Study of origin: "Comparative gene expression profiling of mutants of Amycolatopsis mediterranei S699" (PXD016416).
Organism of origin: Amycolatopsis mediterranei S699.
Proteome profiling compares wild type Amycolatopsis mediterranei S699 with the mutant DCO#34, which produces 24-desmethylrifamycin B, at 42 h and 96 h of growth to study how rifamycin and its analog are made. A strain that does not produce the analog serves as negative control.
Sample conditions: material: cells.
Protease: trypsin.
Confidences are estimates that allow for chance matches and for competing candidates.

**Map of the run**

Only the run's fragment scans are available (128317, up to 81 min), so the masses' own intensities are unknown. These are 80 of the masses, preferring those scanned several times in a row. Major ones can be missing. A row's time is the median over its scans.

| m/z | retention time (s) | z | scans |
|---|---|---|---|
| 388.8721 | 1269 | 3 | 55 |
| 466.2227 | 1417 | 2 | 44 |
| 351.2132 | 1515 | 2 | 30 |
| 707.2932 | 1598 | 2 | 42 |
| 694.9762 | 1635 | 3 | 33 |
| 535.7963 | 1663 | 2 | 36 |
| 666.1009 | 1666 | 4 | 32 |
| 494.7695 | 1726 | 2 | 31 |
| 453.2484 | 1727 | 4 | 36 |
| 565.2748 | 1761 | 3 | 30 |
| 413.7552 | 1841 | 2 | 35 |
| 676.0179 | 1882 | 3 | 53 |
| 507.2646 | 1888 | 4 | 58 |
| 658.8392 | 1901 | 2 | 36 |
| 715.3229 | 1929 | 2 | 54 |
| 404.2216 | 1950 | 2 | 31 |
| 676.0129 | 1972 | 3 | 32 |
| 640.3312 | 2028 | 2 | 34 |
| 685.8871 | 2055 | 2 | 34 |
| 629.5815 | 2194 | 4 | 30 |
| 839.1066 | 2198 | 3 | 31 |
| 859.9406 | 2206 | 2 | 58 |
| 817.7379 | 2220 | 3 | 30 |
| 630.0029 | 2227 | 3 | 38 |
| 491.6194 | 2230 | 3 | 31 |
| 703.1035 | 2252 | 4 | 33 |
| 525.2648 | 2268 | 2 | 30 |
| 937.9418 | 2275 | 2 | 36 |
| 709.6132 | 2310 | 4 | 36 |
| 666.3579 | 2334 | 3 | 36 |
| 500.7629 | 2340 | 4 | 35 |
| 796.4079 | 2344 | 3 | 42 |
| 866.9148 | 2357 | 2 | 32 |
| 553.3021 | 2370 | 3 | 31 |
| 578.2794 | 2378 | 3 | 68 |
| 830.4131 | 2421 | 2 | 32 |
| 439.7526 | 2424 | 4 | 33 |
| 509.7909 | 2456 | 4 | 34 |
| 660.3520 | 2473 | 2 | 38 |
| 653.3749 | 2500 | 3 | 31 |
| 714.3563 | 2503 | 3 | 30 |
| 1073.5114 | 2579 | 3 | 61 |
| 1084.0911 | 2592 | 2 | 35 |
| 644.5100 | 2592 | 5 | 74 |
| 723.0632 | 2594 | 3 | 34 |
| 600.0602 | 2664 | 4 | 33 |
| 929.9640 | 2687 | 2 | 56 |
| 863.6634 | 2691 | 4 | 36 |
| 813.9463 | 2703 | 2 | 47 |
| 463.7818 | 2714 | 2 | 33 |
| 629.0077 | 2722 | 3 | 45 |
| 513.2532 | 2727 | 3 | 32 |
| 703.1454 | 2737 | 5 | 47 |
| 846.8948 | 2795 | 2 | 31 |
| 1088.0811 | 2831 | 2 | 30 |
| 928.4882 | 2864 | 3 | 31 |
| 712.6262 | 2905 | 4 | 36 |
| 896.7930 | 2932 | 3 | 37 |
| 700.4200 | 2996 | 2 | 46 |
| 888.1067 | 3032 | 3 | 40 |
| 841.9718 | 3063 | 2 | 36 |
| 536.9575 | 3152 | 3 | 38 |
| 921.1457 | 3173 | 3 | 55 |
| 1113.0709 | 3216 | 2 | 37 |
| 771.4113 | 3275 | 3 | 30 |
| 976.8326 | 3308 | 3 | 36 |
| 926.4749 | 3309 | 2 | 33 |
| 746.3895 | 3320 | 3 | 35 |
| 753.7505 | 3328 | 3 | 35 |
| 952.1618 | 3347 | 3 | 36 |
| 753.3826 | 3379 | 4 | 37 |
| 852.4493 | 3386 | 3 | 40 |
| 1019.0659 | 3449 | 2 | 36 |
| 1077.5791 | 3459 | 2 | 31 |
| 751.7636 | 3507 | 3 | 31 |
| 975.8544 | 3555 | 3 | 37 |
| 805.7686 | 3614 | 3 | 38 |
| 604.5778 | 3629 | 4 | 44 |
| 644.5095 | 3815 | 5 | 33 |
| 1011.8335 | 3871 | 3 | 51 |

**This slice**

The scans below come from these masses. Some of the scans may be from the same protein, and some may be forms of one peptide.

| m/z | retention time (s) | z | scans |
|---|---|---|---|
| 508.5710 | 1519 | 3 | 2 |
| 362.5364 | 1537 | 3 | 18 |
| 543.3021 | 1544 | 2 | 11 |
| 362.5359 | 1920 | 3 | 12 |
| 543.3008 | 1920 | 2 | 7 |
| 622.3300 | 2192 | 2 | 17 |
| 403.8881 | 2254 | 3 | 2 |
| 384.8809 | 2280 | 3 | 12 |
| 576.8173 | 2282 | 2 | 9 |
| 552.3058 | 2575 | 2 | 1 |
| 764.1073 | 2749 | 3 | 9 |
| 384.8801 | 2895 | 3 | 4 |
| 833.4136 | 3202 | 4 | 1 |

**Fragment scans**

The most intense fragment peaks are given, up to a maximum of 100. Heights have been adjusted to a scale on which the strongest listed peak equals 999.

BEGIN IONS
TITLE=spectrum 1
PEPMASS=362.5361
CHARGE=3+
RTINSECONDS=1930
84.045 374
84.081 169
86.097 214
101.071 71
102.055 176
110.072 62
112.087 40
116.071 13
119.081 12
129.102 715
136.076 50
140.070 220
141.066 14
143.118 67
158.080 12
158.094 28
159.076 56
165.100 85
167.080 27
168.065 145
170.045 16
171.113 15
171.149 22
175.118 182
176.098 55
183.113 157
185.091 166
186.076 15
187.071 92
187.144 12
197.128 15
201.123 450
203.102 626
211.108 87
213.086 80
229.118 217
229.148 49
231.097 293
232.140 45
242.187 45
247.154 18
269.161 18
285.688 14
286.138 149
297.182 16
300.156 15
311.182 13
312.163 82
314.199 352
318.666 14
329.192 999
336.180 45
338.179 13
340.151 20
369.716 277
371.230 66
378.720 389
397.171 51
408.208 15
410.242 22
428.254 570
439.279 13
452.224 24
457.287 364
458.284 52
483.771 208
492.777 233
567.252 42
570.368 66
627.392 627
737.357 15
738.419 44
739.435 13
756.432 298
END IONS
Candidate: TEVEGLKPGR
Match probability: 99%
Could also be: n/a
What each peak is: immonium E-H2O (84.045) | immonium K-NH3 (84.081) | immonium L/I (86.097) | immonium E (102.055) | immonium R-NH3 (112.087) | internal-GL-CO (143.118) | y1-NH3 (158.094) | internal-EG-CO (159.076) | y3²⁺ (165.100) | internal-GL (171.113) | y1 (175.118) | internal-EG (187.071) | internal-EV-CO (201.123) | a2 (203.102) | internal-EV-H2O (211.108) | b2-H2O (213.086) | internal-EV (229.118) | y4²⁺ (229.148) | b2 (231.097) | y2 (232.140) | internal-LK (242.187) | y5²⁺ (285.688) | internal-VEG (286.138) | internal-EGL (300.156) | y3-H2O (311.182) | y3-NH3 (312.163) | y6²⁺ (314.199) | y3 (329.192) | y7-H2O²⁺ (369.716) | y7²⁺ (378.720) | y8²⁺ (428.254) | y4-H2O (439.279) | y4 (457.287) | y9-H2O²⁺ (483.771) | y9²⁺ (492.777) | y5 (570.368) | y6 (627.392) | y7-H2O (738.419) | y7 (756.432)

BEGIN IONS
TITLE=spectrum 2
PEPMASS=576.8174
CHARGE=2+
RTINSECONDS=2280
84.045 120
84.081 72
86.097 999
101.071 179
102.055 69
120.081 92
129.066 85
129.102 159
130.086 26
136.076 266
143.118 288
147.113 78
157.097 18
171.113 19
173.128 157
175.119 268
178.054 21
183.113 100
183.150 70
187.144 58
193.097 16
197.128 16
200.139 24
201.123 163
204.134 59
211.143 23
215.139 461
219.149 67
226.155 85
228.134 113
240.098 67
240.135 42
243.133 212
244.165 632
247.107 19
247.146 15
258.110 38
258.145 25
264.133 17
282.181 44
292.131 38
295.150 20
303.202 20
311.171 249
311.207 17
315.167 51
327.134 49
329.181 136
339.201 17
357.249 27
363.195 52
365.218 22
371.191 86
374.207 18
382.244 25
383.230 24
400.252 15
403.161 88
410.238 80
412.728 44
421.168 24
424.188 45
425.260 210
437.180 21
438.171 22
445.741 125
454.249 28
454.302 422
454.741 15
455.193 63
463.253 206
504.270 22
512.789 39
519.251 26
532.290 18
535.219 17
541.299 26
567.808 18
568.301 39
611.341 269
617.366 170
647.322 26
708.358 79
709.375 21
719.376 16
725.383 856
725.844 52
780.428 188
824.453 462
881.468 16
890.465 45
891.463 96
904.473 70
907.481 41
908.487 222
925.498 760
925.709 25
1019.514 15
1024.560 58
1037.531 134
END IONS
Candidate: AGVTVNWLHR
Match probability: 99%
Could also be: n/a
What each peak is: immonium L/I (86.097) | a2 (101.071) | b2 (129.066) | internal-GV-CO (129.102) | internal-GV (157.097) | internal-VT-CO (173.128) | y1 (175.119) | internal-VT-H2O (183.113) | a3 (200.139) | internal-VT (201.123) | b3 (228.134) | internal-GVT-H2O (240.135) | internal-GVT (258.145) | y2-NH3 (295.150) | b4-H2O (311.171) | internal-TVN (315.167) | b4 (329.181) | y5²⁺ (363.195) | b5-H2O (410.238) | y6²⁺ (412.728) | y3 (425.260) | y7-H2O²⁺ (454.249) | y7-NH3²⁺ (454.741) | y7²⁺ (463.253) | y8-NH3²⁺ (504.270) | y8²⁺ (512.789) | y9-H2O²⁺ (532.290) | y9²⁺ (541.299) | prec-H2O²⁺ (567.808) | prec-NH3²⁺ (568.301) | y4 (611.341) | y5-NH3 (708.358) | y5 (725.383) | y6 (824.453) | y7-H2O (907.481) | y7 (925.498) | y8 (1024.560)
Looks chimeric with: IEQYYPLPK (2+, m/z 575.81): y1 (147.113) | b2 (243.133) | y2 (244.165) | y3 (357.249) | b3 (371.191) | y4 (454.302) | y5 (617.366) | y6 (780.428) | y7 (908.487) | y8 (1037.531)

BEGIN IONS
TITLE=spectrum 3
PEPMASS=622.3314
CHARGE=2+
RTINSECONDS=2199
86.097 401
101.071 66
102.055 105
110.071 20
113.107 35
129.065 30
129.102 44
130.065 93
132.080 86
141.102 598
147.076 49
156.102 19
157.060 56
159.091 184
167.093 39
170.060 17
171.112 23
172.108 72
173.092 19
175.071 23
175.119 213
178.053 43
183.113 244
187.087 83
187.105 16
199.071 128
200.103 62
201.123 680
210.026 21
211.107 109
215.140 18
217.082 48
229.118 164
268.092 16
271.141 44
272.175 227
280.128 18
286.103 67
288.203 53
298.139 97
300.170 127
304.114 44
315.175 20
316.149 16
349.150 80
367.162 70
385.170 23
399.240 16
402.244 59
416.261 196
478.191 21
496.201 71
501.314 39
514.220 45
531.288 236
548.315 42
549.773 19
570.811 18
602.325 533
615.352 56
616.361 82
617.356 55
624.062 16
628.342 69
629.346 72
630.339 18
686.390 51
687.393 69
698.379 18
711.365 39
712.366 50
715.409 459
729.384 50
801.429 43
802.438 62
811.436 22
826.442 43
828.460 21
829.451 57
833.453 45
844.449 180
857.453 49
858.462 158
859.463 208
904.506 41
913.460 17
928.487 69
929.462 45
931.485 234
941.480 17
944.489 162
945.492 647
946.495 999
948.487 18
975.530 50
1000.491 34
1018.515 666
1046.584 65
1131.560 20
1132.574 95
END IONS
Candidate: IWSGNANVNLR
Match probability: 90%
Could also be: n/a
What each peak is: immonium L/I (86.097) | immonium W (159.091) | y1 (175.119) | a2 (272.175) | y2 (288.203) | b2 (300.170) | y3 (402.244) | y4 (501.314) | y5 (615.352) | y6 (686.390) | y8 (857.453) | y9 (944.489)
Looks chimeric with: EVPKAEDVAVVTPEQVR (3+, m/z 622.67): b2 (229.118) | y4 (531.288) | y5 (628.342) | y6 (729.384) | y7 (828.460)

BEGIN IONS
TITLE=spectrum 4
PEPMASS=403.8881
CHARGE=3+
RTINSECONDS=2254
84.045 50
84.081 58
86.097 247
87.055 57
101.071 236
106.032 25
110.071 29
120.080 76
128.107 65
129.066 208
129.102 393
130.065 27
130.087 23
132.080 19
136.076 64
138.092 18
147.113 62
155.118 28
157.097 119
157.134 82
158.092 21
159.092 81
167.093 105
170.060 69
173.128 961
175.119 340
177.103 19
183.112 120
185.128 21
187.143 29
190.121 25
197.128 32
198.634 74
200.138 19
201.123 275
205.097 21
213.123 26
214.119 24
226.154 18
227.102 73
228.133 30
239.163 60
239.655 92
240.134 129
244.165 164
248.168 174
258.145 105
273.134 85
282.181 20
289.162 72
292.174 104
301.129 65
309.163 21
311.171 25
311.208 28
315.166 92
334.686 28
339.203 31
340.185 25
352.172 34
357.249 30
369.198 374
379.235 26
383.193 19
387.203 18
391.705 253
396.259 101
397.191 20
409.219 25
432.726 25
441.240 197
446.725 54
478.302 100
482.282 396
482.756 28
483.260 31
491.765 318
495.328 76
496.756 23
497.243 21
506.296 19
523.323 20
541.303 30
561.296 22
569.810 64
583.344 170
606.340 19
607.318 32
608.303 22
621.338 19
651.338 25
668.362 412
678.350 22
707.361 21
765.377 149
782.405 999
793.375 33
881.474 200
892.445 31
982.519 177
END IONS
Against scan 2, this peptide measures about 57.02 Da heavier. Recurring here: scan 2's b2, b3 and y1. Moved by the same mass, divided by the ion's charge: scan 2's y3 to 482.282, y4 to 668.362, y5 to 782.405, y5²⁺ to 391.705, y6 to 881.474.
Candidate: AGVTVNWLH(cam)R
Match probability: 90%
Could also be: n/a
What each peak is: immonium L/I (86.097) | immonium N (87.055) | a2 (101.071) | immonium H (110.071) | b2 (129.066) | internal-GV-CO (129.102) | internal-GV (157.097) | y1-NH3 (158.092) | immonium W (159.092) | internal-VT-CO (173.128) | y1 (175.119) | internal-VT-H2O (183.112) | a3 (200.138) | internal-VT (201.123) | internal-VN (214.119) | b3 (228.133) | internal-GVT-H2O (240.134) | internal-GVT (258.145) | internal-NW-CO (273.134) | internal-NW (301.129) | b4-H2O (311.171) | internal-TVN (315.166) | y4²⁺ (334.686) | y2-NH3 (352.172) | y2 (369.198) | y5-NH3²⁺ (383.193) | y5²⁺ (391.705) | y6-NH3²⁺ (432.726) | y6²⁺ (441.240) | y3 (482.282) | y7-H2O²⁺ (482.756) | y7-H2O²⁺+i (483.260) | y7²⁺ (491.765) | y8²⁺ (541.303) | y9-NH3²⁺ (561.296) | y9²⁺ (569.810) | y4-NH3 (651.338) | y4 (668.362) | y5-NH3 (765.377) | y5 (782.405) | y6 (881.474) | y7 (982.519)

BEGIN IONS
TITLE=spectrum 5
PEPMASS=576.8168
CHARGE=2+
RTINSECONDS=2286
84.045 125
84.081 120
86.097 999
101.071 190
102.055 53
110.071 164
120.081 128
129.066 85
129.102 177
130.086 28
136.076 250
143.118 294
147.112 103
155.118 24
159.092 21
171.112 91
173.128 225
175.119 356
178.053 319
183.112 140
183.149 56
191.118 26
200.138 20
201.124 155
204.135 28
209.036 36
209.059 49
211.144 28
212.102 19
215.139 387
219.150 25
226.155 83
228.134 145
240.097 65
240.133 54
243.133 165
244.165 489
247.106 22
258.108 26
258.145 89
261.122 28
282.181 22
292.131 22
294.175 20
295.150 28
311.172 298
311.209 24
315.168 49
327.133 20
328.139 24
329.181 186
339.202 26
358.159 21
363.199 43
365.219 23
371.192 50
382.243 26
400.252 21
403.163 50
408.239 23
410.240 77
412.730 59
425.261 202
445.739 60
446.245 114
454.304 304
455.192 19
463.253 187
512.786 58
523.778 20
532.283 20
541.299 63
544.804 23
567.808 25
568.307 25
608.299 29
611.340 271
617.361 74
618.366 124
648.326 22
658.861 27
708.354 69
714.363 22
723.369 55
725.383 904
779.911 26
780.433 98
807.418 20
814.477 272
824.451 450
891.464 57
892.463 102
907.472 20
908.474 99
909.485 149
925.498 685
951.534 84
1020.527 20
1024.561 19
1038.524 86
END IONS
The same precursor as scan 2 and at about the same time. The peaks in common include that scan's y5²⁺, y6, y6²⁺, y7, y7²⁺, y8, y8²⁺ and y9²⁺.
Candidate: AGVTVNWLHR
Match probability: 99%
Could also be: n/a
What each peak is: immonium L/I (86.097) | a2 (101.071) | immonium H (110.071) | b2 (129.066) | immonium W (159.092) | internal-VT-CO (173.128) | y1 (175.119) | internal-VT-H2O (183.112) | a3 (200.138) | internal-VT (201.124) | b3 (228.134) | internal-GVT-H2O (240.133) | internal-GVT (258.145) | y2-NH3 (295.150) | b4-H2O (311.172) | internal-TVN (315.168) | b4 (329.181) | y5²⁺ (363.199) | y3-NH3 (408.239) | b5-H2O (410.240) | y6²⁺ (412.730) | y3 (425.261) | y7²⁺ (463.253) | y8²⁺ (512.786) | y9²⁺ (541.299) | prec-H2O²⁺ (567.808) | prec-NH3²⁺ (568.307) | y4 (611.340) | y5-NH3 (708.354) | y5 (725.383) | y6-NH3 (807.418) | y6 (824.451) | y7-NH3 (908.474) | y7 (925.498) | y8 (1024.561)
Looks chimeric with: IEQYYPLPK (2+, m/z 575.81): y1 (147.112) | b2 (243.133) | y2 (244.165) | b3 (371.192) | y4 (454.304) | y5 (617.361) | y6 (780.433)

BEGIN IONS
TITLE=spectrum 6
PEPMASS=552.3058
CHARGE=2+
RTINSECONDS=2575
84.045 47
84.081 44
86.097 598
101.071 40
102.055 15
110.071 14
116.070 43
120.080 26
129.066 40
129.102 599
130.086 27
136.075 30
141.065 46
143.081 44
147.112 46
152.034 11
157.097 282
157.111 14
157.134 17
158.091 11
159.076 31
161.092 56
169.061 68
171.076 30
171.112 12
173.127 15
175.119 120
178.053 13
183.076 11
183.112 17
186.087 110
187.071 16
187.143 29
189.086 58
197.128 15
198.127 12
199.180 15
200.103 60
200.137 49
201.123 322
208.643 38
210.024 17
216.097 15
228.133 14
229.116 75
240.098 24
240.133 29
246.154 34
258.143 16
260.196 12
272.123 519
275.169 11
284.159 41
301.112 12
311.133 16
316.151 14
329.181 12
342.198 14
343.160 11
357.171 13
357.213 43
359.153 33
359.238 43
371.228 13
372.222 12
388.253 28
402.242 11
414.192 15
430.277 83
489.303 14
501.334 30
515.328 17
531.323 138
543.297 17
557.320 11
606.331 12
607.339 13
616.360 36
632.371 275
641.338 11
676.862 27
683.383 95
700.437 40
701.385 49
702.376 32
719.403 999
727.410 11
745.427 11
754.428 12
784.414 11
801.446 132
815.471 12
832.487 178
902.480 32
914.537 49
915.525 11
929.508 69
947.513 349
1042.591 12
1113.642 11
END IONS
Candidate: GVDISTTALAR
Match probability: 99%
Could also be: n/a
What each peak is: immonium L/I (86.097) | a2 (129.102) | b2 (157.097) | y1-NH3 (158.091) | internal-ST-CO (161.092) | internal-ST-H2O (171.076) | internal-IS-CO (173.127) | y1 (175.119) | internal-IS-H2O (183.112) | internal-ST (189.086) | internal-IS (201.123) | internal-DI (229.116) | y2 (246.154) | b3 (272.123) | internal-DIS (316.151) | internal-TALA (357.213) | y3 (359.238) | y4 (430.277) | y5 (531.323) | prec-H2O²⁺ (543.297) | y6 (632.371) | y7-NH3 (702.376) | y7 (719.403) | y8 (832.487) | y9 (947.513)

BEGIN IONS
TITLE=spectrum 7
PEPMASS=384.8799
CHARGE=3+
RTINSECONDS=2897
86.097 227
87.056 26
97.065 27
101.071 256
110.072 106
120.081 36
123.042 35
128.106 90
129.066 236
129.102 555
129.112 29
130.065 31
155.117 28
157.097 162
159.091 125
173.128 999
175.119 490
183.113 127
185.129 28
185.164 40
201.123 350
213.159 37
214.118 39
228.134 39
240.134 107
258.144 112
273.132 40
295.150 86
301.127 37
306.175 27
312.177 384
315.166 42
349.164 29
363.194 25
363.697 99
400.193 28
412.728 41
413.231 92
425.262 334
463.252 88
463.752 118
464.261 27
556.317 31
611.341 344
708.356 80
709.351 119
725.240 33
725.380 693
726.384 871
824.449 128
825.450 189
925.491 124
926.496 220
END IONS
Same neutral mass as scan 5, in a different charge state, but 10 min later. Shared peaks include scan 5's y3, y4, y5, y5²⁺, y6, y6²⁺, y7 and y7²⁺.
Candidate: AGVTVNWLHR
Match probability: 99%
Could also be: n/a
What each peak is: immonium L/I (86.097) | immonium N (87.056) | a2 (101.071) | immonium H (110.072) | b2 (129.066) | internal-GV-CO (129.102) | immonium R (129.112) | internal-GV (157.097) | immonium W (159.091) | internal-VT-CO (173.128) | y1 (175.119) | internal-VT-H2O (183.113) | internal-VT (201.123) | internal-VN (214.118) | b3 (228.134) | internal-GVT-H2O (240.134) | internal-GVT (258.144) | internal-NW-CO (273.132) | y2-NH3 (295.150) | internal-NW (301.127) | y4²⁺ (306.175) | y2 (312.177) | internal-TVN (315.166) | y5²⁺ (363.194) | y6²⁺ (412.728) | y3 (425.262) | y7²⁺ (463.252) | y4 (611.341) | y5-NH3 (708.356) | y5 (725.380) | y6 (824.449) | y7 (925.491)

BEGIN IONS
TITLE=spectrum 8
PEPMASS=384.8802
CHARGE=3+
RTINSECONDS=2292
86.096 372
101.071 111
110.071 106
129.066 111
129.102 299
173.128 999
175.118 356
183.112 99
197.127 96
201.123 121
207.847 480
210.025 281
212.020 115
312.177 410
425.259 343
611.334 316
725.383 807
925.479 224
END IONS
The same neutral mass as scan 5, in a different charge state and at about the same time. The peaks in common include that scan's b2, y1, y3, y4 and y5.
Candidate: AGVTVNWLHR
Match probability: 99%
Could also be: n/a
What each peak is: immonium L/I (86.096) | a2 (101.071) | immonium H (110.071) | b2 (129.066) | internal-VT-CO (173.128) | y1 (175.118) | internal-VT-H2O (183.112) | internal-VT (201.123) | y2 (312.177) | y3 (425.259) | y4 (611.334) | y5 (725.383)

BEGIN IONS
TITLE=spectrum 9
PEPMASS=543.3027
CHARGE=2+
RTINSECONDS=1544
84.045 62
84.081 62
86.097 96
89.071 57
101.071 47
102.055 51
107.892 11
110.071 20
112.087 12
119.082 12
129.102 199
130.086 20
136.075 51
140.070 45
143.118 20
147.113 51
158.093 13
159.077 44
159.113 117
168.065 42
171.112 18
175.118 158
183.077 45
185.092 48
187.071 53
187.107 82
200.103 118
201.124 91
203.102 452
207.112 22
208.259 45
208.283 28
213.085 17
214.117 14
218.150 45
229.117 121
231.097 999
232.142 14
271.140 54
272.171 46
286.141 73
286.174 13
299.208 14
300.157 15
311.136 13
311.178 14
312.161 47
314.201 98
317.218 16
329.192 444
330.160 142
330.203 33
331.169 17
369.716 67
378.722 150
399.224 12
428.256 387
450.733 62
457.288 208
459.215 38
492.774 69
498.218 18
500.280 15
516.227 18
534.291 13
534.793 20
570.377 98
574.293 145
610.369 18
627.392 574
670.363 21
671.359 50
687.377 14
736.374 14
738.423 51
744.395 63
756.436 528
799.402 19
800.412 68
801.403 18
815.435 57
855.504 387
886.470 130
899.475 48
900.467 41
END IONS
Same neutral mass as scan 1, in a different charge state, but 6 min earlier. Recurring here: scan 1's y4, y5, y6, y6²⁺, y7, y7²⁺, y8²⁺ and y9²⁺.
Candidate: TEVEGLKPGR
Match probability: 99%
Could also be: n/a
What each peak is: immonium E-H2O (84.045) | immonium K-NH3 (84.081) | immonium L/I (86.097) | immonium E (102.055) | immonium R-NH3 (112.087) | internal-GL-CO (143.118) | y1-NH3 (158.093) | internal-EG-CO (159.077) | internal-GL (171.112) | y1 (175.118) | internal-EG (187.071) | internal-EV-CO (201.124) | a2 (203.102) | b2-H2O (213.085) | internal-EV (229.117) | b2 (231.097) | y2 (232.142) | internal-VEG (286.141) | internal-GLK (299.208) | internal-EGL (300.157) | y6²⁺ (314.201) | y3 (329.192) | y7-H2O²⁺ (369.716) | y7²⁺ (378.722) | internal-VEGL (399.224) | y8²⁺ (428.256) | y4 (457.288) | y9²⁺ (492.774) | b5-H2O (498.218) | b5 (516.227) | prec-H2O²⁺ (534.291) | prec-NH3²⁺ (534.793) | y5 (570.377) | y6-NH3 (610.369) | y6 (627.392) | y7-H2O (738.423) | y7 (756.436) | y8 (855.504)

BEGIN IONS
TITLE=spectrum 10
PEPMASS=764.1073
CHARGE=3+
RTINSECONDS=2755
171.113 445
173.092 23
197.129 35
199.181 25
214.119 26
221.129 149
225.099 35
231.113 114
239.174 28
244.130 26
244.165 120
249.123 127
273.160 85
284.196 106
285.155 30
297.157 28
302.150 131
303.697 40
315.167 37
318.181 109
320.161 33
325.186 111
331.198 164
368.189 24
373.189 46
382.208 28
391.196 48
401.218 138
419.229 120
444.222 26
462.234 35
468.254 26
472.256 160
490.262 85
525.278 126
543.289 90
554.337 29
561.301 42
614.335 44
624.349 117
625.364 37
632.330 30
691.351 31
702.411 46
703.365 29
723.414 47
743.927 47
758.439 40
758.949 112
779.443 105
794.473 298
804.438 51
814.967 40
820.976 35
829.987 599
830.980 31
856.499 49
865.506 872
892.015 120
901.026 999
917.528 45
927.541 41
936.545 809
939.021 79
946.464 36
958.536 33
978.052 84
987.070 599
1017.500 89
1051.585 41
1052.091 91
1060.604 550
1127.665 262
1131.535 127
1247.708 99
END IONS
Candidate: AVFTAAAAAIRPGGSLLVVGHSPK
Match probability: 99%
Could also be: n/a
What each peak is: b2 (171.113) | internal-TA (173.092) | internal-AAA (214.119) | internal-FT-CO (221.129) | internal-HS (225.099) | internal-FT-H2O (231.113) | internal-TAA (244.130) | y2 (244.165) | internal-FT (249.123) | internal-AAAA (285.155) | internal-FTA-H2O (302.150) | internal-TAAA (315.167) | b3 (318.181) | internal-FTA (320.161) | y3 (331.198) | internal-FTAA (391.196) | b4-H2O (401.218) | b4 (419.229) | y4 (468.254) | b5-H2O (472.256) | b5 (490.262) | y5 (525.278) | b6-H2O (543.289) | b6 (561.301) | b7-H2O (614.335) | y6 (624.349) | b7 (632.330) | y14²⁺ (702.411) | y7 (723.414) | prec-NH3³⁺ (758.439) | y15²⁺ (758.949) | y16²⁺ (794.473) | y17-H2O²⁺ (820.976) | y17²⁺ (829.987) | y18-H2O²⁺ (856.499) | y18²⁺ (865.506) | y19-H2O²⁺ (892.015) | y19²⁺ (901.026) | y20-H2O²⁺ (927.541) | y20²⁺ (936.545) | y21-H2O²⁺ (978.052) | y21²⁺ (987.070) | y22-H2O²⁺ (1051.585) | y22-NH3²⁺ (1052.091) | y22²⁺ (1060.604) | y13 (1247.708)

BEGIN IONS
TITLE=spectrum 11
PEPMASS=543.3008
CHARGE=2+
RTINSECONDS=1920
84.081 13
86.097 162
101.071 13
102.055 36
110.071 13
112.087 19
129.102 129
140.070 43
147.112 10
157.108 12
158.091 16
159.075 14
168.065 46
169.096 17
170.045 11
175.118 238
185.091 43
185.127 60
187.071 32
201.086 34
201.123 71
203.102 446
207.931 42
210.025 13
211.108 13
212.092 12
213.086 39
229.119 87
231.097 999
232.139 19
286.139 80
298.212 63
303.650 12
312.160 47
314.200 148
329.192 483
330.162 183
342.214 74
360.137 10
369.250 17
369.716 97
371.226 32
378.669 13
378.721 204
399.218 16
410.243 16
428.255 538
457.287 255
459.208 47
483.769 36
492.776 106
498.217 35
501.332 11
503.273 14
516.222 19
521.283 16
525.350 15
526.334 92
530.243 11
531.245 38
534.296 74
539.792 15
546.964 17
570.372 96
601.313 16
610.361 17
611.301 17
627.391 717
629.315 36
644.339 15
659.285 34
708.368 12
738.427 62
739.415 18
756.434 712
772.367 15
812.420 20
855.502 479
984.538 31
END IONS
Same neutral mass as scan 1, in a different charge state and at about the same time. Shared peaks include scan 1's y4, y5, y6, y6²⁺, y7, y7²⁺, y8²⁺ and y9²⁺.
Candidate: TEVEGLKPGR
Match probability: 99%
Could also be: n/a
What each peak is: immonium K-NH3 (84.081) | immonium L/I (86.097) | immonium E (102.055) | immonium R-NH3 (112.087) | y1-H2O (157.108) | y1-NH3 (158.091) | internal-EG-CO (159.075) | y1 (175.118) | internal-EG (187.071) | internal-EV-CO (201.123) | a2 (203.102) | internal-EV-H2O (211.108) | b2-H2O (213.086) | internal-EV (229.119) | b2 (231.097) | y2 (232.139) | internal-VEG (286.139) | y6²⁺ (314.200) | y3 (329.192) | b3 (330.162) | y7-H2O²⁺ (369.716) | y7²⁺ (378.721) | y8²⁺ (428.255) | y4 (457.287) | b4 (459.208) | y9-H2O²⁺ (483.769) | y9²⁺ (492.776) | b5-H2O (498.217) | prec-H2O²⁺ (534.296) | y5 (570.372) | a6 (601.313) | y6-NH3 (610.361) | b6-H2O (611.301) | y6 (627.391) | b6 (629.315) | y7-H2O (738.427) | y7-NH3 (739.415) | y7 (756.434) | y8 (855.502) | y9 (984.538)

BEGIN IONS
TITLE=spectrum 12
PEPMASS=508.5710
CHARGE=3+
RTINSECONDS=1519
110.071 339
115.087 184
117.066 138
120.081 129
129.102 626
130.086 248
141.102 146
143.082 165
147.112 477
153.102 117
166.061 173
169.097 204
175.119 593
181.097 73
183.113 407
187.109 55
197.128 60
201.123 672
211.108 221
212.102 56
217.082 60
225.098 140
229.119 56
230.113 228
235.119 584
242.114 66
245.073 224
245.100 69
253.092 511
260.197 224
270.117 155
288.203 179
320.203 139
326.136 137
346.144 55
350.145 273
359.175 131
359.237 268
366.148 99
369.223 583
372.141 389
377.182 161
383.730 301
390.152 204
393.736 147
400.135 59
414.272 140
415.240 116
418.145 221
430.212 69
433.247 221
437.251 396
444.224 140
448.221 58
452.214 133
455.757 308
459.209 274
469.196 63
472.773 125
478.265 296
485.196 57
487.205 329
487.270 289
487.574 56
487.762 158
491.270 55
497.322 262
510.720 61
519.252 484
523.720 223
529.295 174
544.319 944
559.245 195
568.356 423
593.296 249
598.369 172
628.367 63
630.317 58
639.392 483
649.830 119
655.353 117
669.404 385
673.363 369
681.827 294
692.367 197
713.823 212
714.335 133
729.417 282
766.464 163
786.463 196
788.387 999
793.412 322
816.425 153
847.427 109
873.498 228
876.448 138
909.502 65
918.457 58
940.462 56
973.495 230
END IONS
Candidate: PHDHPM(ox)TVDAM(ox)LK
Match probability: 99%
Could also be: n/a
What each peak is: immonium H (110.071) | y1-H2O (129.102) | y1-NH3 (130.086) | y1 (147.112) | b2 (235.119) | y2 (260.197) | internal-PM(ox)T (346.144) | b3 (350.145) | b6²⁺ (366.148) | internal-HDH (390.152) | y4-CH4SO (414.272) | a4 (459.209) | b4-H2O (469.196) | y4 (478.265) | b4 (487.205) | y9²⁺ (519.252) | b9²⁺ (523.720) | y5-CH4SO (529.295) | b10²⁺ (559.245) | y5 (593.296) | y6-CH4SO (628.367) | y12-CH4SO²⁺ (681.827) | y6 (692.367) | y12²⁺ (713.823) | y7-CH4SO (729.417) | y7 (793.412) | y8-CH4SO (876.448) | y8 (940.462)

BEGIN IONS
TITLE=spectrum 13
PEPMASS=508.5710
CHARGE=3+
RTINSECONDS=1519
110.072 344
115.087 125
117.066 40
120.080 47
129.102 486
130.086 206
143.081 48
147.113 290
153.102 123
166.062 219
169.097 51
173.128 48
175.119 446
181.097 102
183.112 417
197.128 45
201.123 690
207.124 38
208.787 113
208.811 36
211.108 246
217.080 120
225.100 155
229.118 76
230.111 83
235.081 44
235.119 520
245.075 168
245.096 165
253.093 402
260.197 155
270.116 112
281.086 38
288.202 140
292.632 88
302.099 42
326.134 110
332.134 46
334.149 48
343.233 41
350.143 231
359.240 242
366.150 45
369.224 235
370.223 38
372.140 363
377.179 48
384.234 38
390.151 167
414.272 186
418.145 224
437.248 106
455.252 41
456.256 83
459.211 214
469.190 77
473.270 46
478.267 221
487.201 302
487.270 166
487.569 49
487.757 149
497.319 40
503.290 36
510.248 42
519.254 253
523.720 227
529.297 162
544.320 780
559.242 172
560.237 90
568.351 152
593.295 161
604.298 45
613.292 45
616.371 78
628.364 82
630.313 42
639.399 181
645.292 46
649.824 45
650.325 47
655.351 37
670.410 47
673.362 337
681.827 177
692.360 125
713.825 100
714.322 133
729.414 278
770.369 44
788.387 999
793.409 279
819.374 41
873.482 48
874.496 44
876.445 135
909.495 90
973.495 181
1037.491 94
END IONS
Same precursor as scan 12 and at about the same time. The peaks in common include that scan's y1, y2, y4, y5, y6, y7, y9²⁺ and y12²⁺.
Candidate: PHDHPM(ox)TVDAM(ox)LK
Match probability: 99%
Could also be: n/a
What each peak is: immonium H (110.072) | y1-H2O (129.102) | y1-NH3 (130.086) | y1 (147.113) | a2 (207.124) | b2 (235.119) | y2 (260.197) | b5²⁺ (292.632) | b3-H2O (332.134) | y3-CH4SO (343.233) | b3 (350.143) | b6²⁺ (366.150) | internal-HDH (390.151) | y4-CH4SO (414.272) | a4 (459.211) | b4-H2O (469.190) | y4 (478.267) | b4 (487.201) | y9-H2O²⁺ (510.248) | y9²⁺ (519.254) | b9²⁺ (523.720) | y5-CH4SO (529.297) | b10²⁺ (559.242) | internal-PM(ox)TVD (560.237) | y5 (593.295) | y11-CH4SO²⁺ (613.292) | y6-CH4SO (628.364) | y11²⁺ (645.292) | y12-CH4SO²⁺ (681.827) | y6 (692.360) | y12²⁺ (713.825) | y12²⁺+i (714.322) | y7-CH4SO (729.414) | y7 (793.409) | y8-CH4SO (876.445) | y9-CH4SO (973.495) | y9 (1037.491)

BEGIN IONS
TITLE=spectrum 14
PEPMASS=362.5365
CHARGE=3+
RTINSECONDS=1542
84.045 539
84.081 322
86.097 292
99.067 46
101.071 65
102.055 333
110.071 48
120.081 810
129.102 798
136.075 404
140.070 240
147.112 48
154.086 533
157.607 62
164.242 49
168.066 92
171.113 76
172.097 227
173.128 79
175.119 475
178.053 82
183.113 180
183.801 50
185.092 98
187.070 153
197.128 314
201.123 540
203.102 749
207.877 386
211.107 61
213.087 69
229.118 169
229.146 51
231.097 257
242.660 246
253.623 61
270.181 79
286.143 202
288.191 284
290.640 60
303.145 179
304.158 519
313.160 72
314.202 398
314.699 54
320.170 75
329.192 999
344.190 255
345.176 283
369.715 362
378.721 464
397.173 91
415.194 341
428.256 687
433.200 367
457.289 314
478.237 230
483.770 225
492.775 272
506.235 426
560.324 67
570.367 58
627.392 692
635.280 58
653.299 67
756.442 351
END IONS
The same neutral mass as scan 11, at another charge, but 6 min earlier. Shared peaks include scan 11's y4, y5, y6, y6²⁺, y7, y7²⁺, y8²⁺ and y9²⁺.
Candidate: TEVEGLKPGR
Match probability: 99%
Could also be: n/a
What each peak is: immonium E-H2O (84.045) | immonium K-NH3 (84.081) | immonium L/I (86.097) | immonium E (102.055) | y1 (175.119) | a2 (203.102) | b2-H2O (213.087) | y4²⁺ (229.146) | b2 (231.097) | y6²⁺ (314.202) | y3 (329.192) | y7-H2O²⁺ (369.715) | y7²⁺ (378.721) | y8²⁺ (428.256) | y4 (457.289) | y9-H2O²⁺ (483.770) | y9²⁺ (492.775) | y5 (570.367) | y6 (627.392) | y7 (756.442)

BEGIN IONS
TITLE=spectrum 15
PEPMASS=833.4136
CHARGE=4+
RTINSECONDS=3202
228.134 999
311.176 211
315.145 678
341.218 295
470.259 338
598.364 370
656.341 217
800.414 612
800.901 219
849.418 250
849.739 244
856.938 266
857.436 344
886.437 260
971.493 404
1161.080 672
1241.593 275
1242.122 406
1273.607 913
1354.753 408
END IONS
Candidate: NILEWQPEESYDLISAQYM(ox)HLPPDLRR as its M+1 isotope
Match probability: 85%
Could also be: n/a
What each peak is: b2 (228.134) | internal-WQ (315.145) | b3 (341.218) | b4 (470.259) | b5 (656.341) | y13²⁺ (800.414) | y21³⁺ (849.418) | y14²⁺ (856.938) | y14²⁺+i (857.436) | y21²⁺ (1273.607)

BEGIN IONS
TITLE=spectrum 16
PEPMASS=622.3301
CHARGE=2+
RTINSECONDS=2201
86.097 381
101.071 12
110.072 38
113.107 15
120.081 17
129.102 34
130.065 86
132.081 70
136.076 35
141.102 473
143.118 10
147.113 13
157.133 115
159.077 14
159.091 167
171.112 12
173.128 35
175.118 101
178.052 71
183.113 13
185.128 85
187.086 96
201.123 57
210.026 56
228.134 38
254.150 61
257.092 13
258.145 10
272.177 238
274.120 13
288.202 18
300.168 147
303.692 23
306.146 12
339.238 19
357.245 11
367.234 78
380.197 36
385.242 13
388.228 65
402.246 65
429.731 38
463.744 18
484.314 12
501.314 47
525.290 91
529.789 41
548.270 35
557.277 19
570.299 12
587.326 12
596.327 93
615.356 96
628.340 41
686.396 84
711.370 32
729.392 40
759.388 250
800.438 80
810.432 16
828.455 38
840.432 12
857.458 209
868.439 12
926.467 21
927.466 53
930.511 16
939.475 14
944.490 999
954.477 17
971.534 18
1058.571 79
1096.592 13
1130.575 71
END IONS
Same precursor as scan 3 and at about the same time. Shared peaks include that scan's y1, y2, y3, y4, y5, y6, y8 and y9.
Candidate: IWSGNANVNLR
Match probability: 99%
Could also be: n/a
What each peak is: immonium L/I (86.097) | immonium W (159.091) | y1 (175.118) | internal-NL (228.134) | a2 (272.177) | internal-WS (274.120) | y2 (288.202) | b2 (300.168) | y3 (402.246) | y9-H2O²⁺ (463.744) | y4 (501.314) | y10-NH3²⁺ (557.277) | y5 (615.356) | y6 (686.396) | y7 (800.438) | y8-NH3 (840.432) | y8 (857.458) | y9-H2O (926.467) | y9-NH3 (927.466) | y9 (944.490) | y10 (1130.575)
Looks chimeric with: ALSLVYAHGVGR (2+, m/z 621.85): b2 (185.128) | b4 (385.242) | y4 (388.228) | b5 (484.314) | y5 (525.290) | y6 (596.327) | y7 (759.388) | y9 (971.534) | y10 (1058.571)

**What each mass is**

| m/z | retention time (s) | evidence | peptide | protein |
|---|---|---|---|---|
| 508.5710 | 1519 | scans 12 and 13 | PHDHPM(ox)TVDAM(ox)LK | Methyltransferase domain-containing protein (A0A9R0U6Q4) |
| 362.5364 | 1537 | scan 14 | TEVEGLKPGR | Methyltransferase domain-containing protein (A0A9R0U6Q4) |
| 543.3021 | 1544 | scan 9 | TEVEGLKPGR | Methyltransferase domain-containing protein (A0A9R0U6Q4) |
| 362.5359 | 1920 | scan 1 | TEVEGLKPGR | Methyltransferase domain-containing protein (A0A9R0U6Q4) |
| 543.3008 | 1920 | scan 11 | TEVEGLKPGR | Methyltransferase domain-containing protein (A0A9R0U6Q4) |
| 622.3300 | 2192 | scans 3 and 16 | IWSGNANVNLR | Methyltransferase domain-containing protein (A0A9R0U6Q4) |
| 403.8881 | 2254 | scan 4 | AGVTVNWLH(cam)R | Methyltransferase domain-containing protein (A0A9R0U6Q4) |
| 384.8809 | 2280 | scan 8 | AGVTVNWLHR | Methyltransferase domain-containing protein (A0A9R0U6Q4) |
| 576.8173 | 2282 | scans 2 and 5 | AGVTVNWLHR | Methyltransferase domain-containing protein (A0A9R0U6Q4) |
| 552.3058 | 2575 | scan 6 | GVDISTTALAR | Methyltransferase domain-containing protein (A0A9R0U6Q4) |
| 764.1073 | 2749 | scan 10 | AVFTAAAAAIRPGGSLLVVGHSPK | Methyltransferase domain-containing protein (A0A9R0U6Q4) |
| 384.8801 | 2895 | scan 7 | AGVTVNWLHR | Methyltransferase domain-containing protein (A0A9R0U6Q4) |
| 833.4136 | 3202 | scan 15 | NILEWQPEESYDLISAQYM(ox)HLPPDLRR as its M+1 isotope | Methyltransferase domain-containing protein (A0A9R0U6Q4) |

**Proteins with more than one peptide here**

- Scans 1, 2, 3, 4, 5, 6, 7, 8, 9, 10, 11, 12, 13, 14, 15 and 16: 7 peptides of Methyltransferase domain-containing protein (RAM_06735, A0A9R0U6Q4). These scans cover residues 2-14, 29-49, 73-83 and 91-151 of its 207 residues.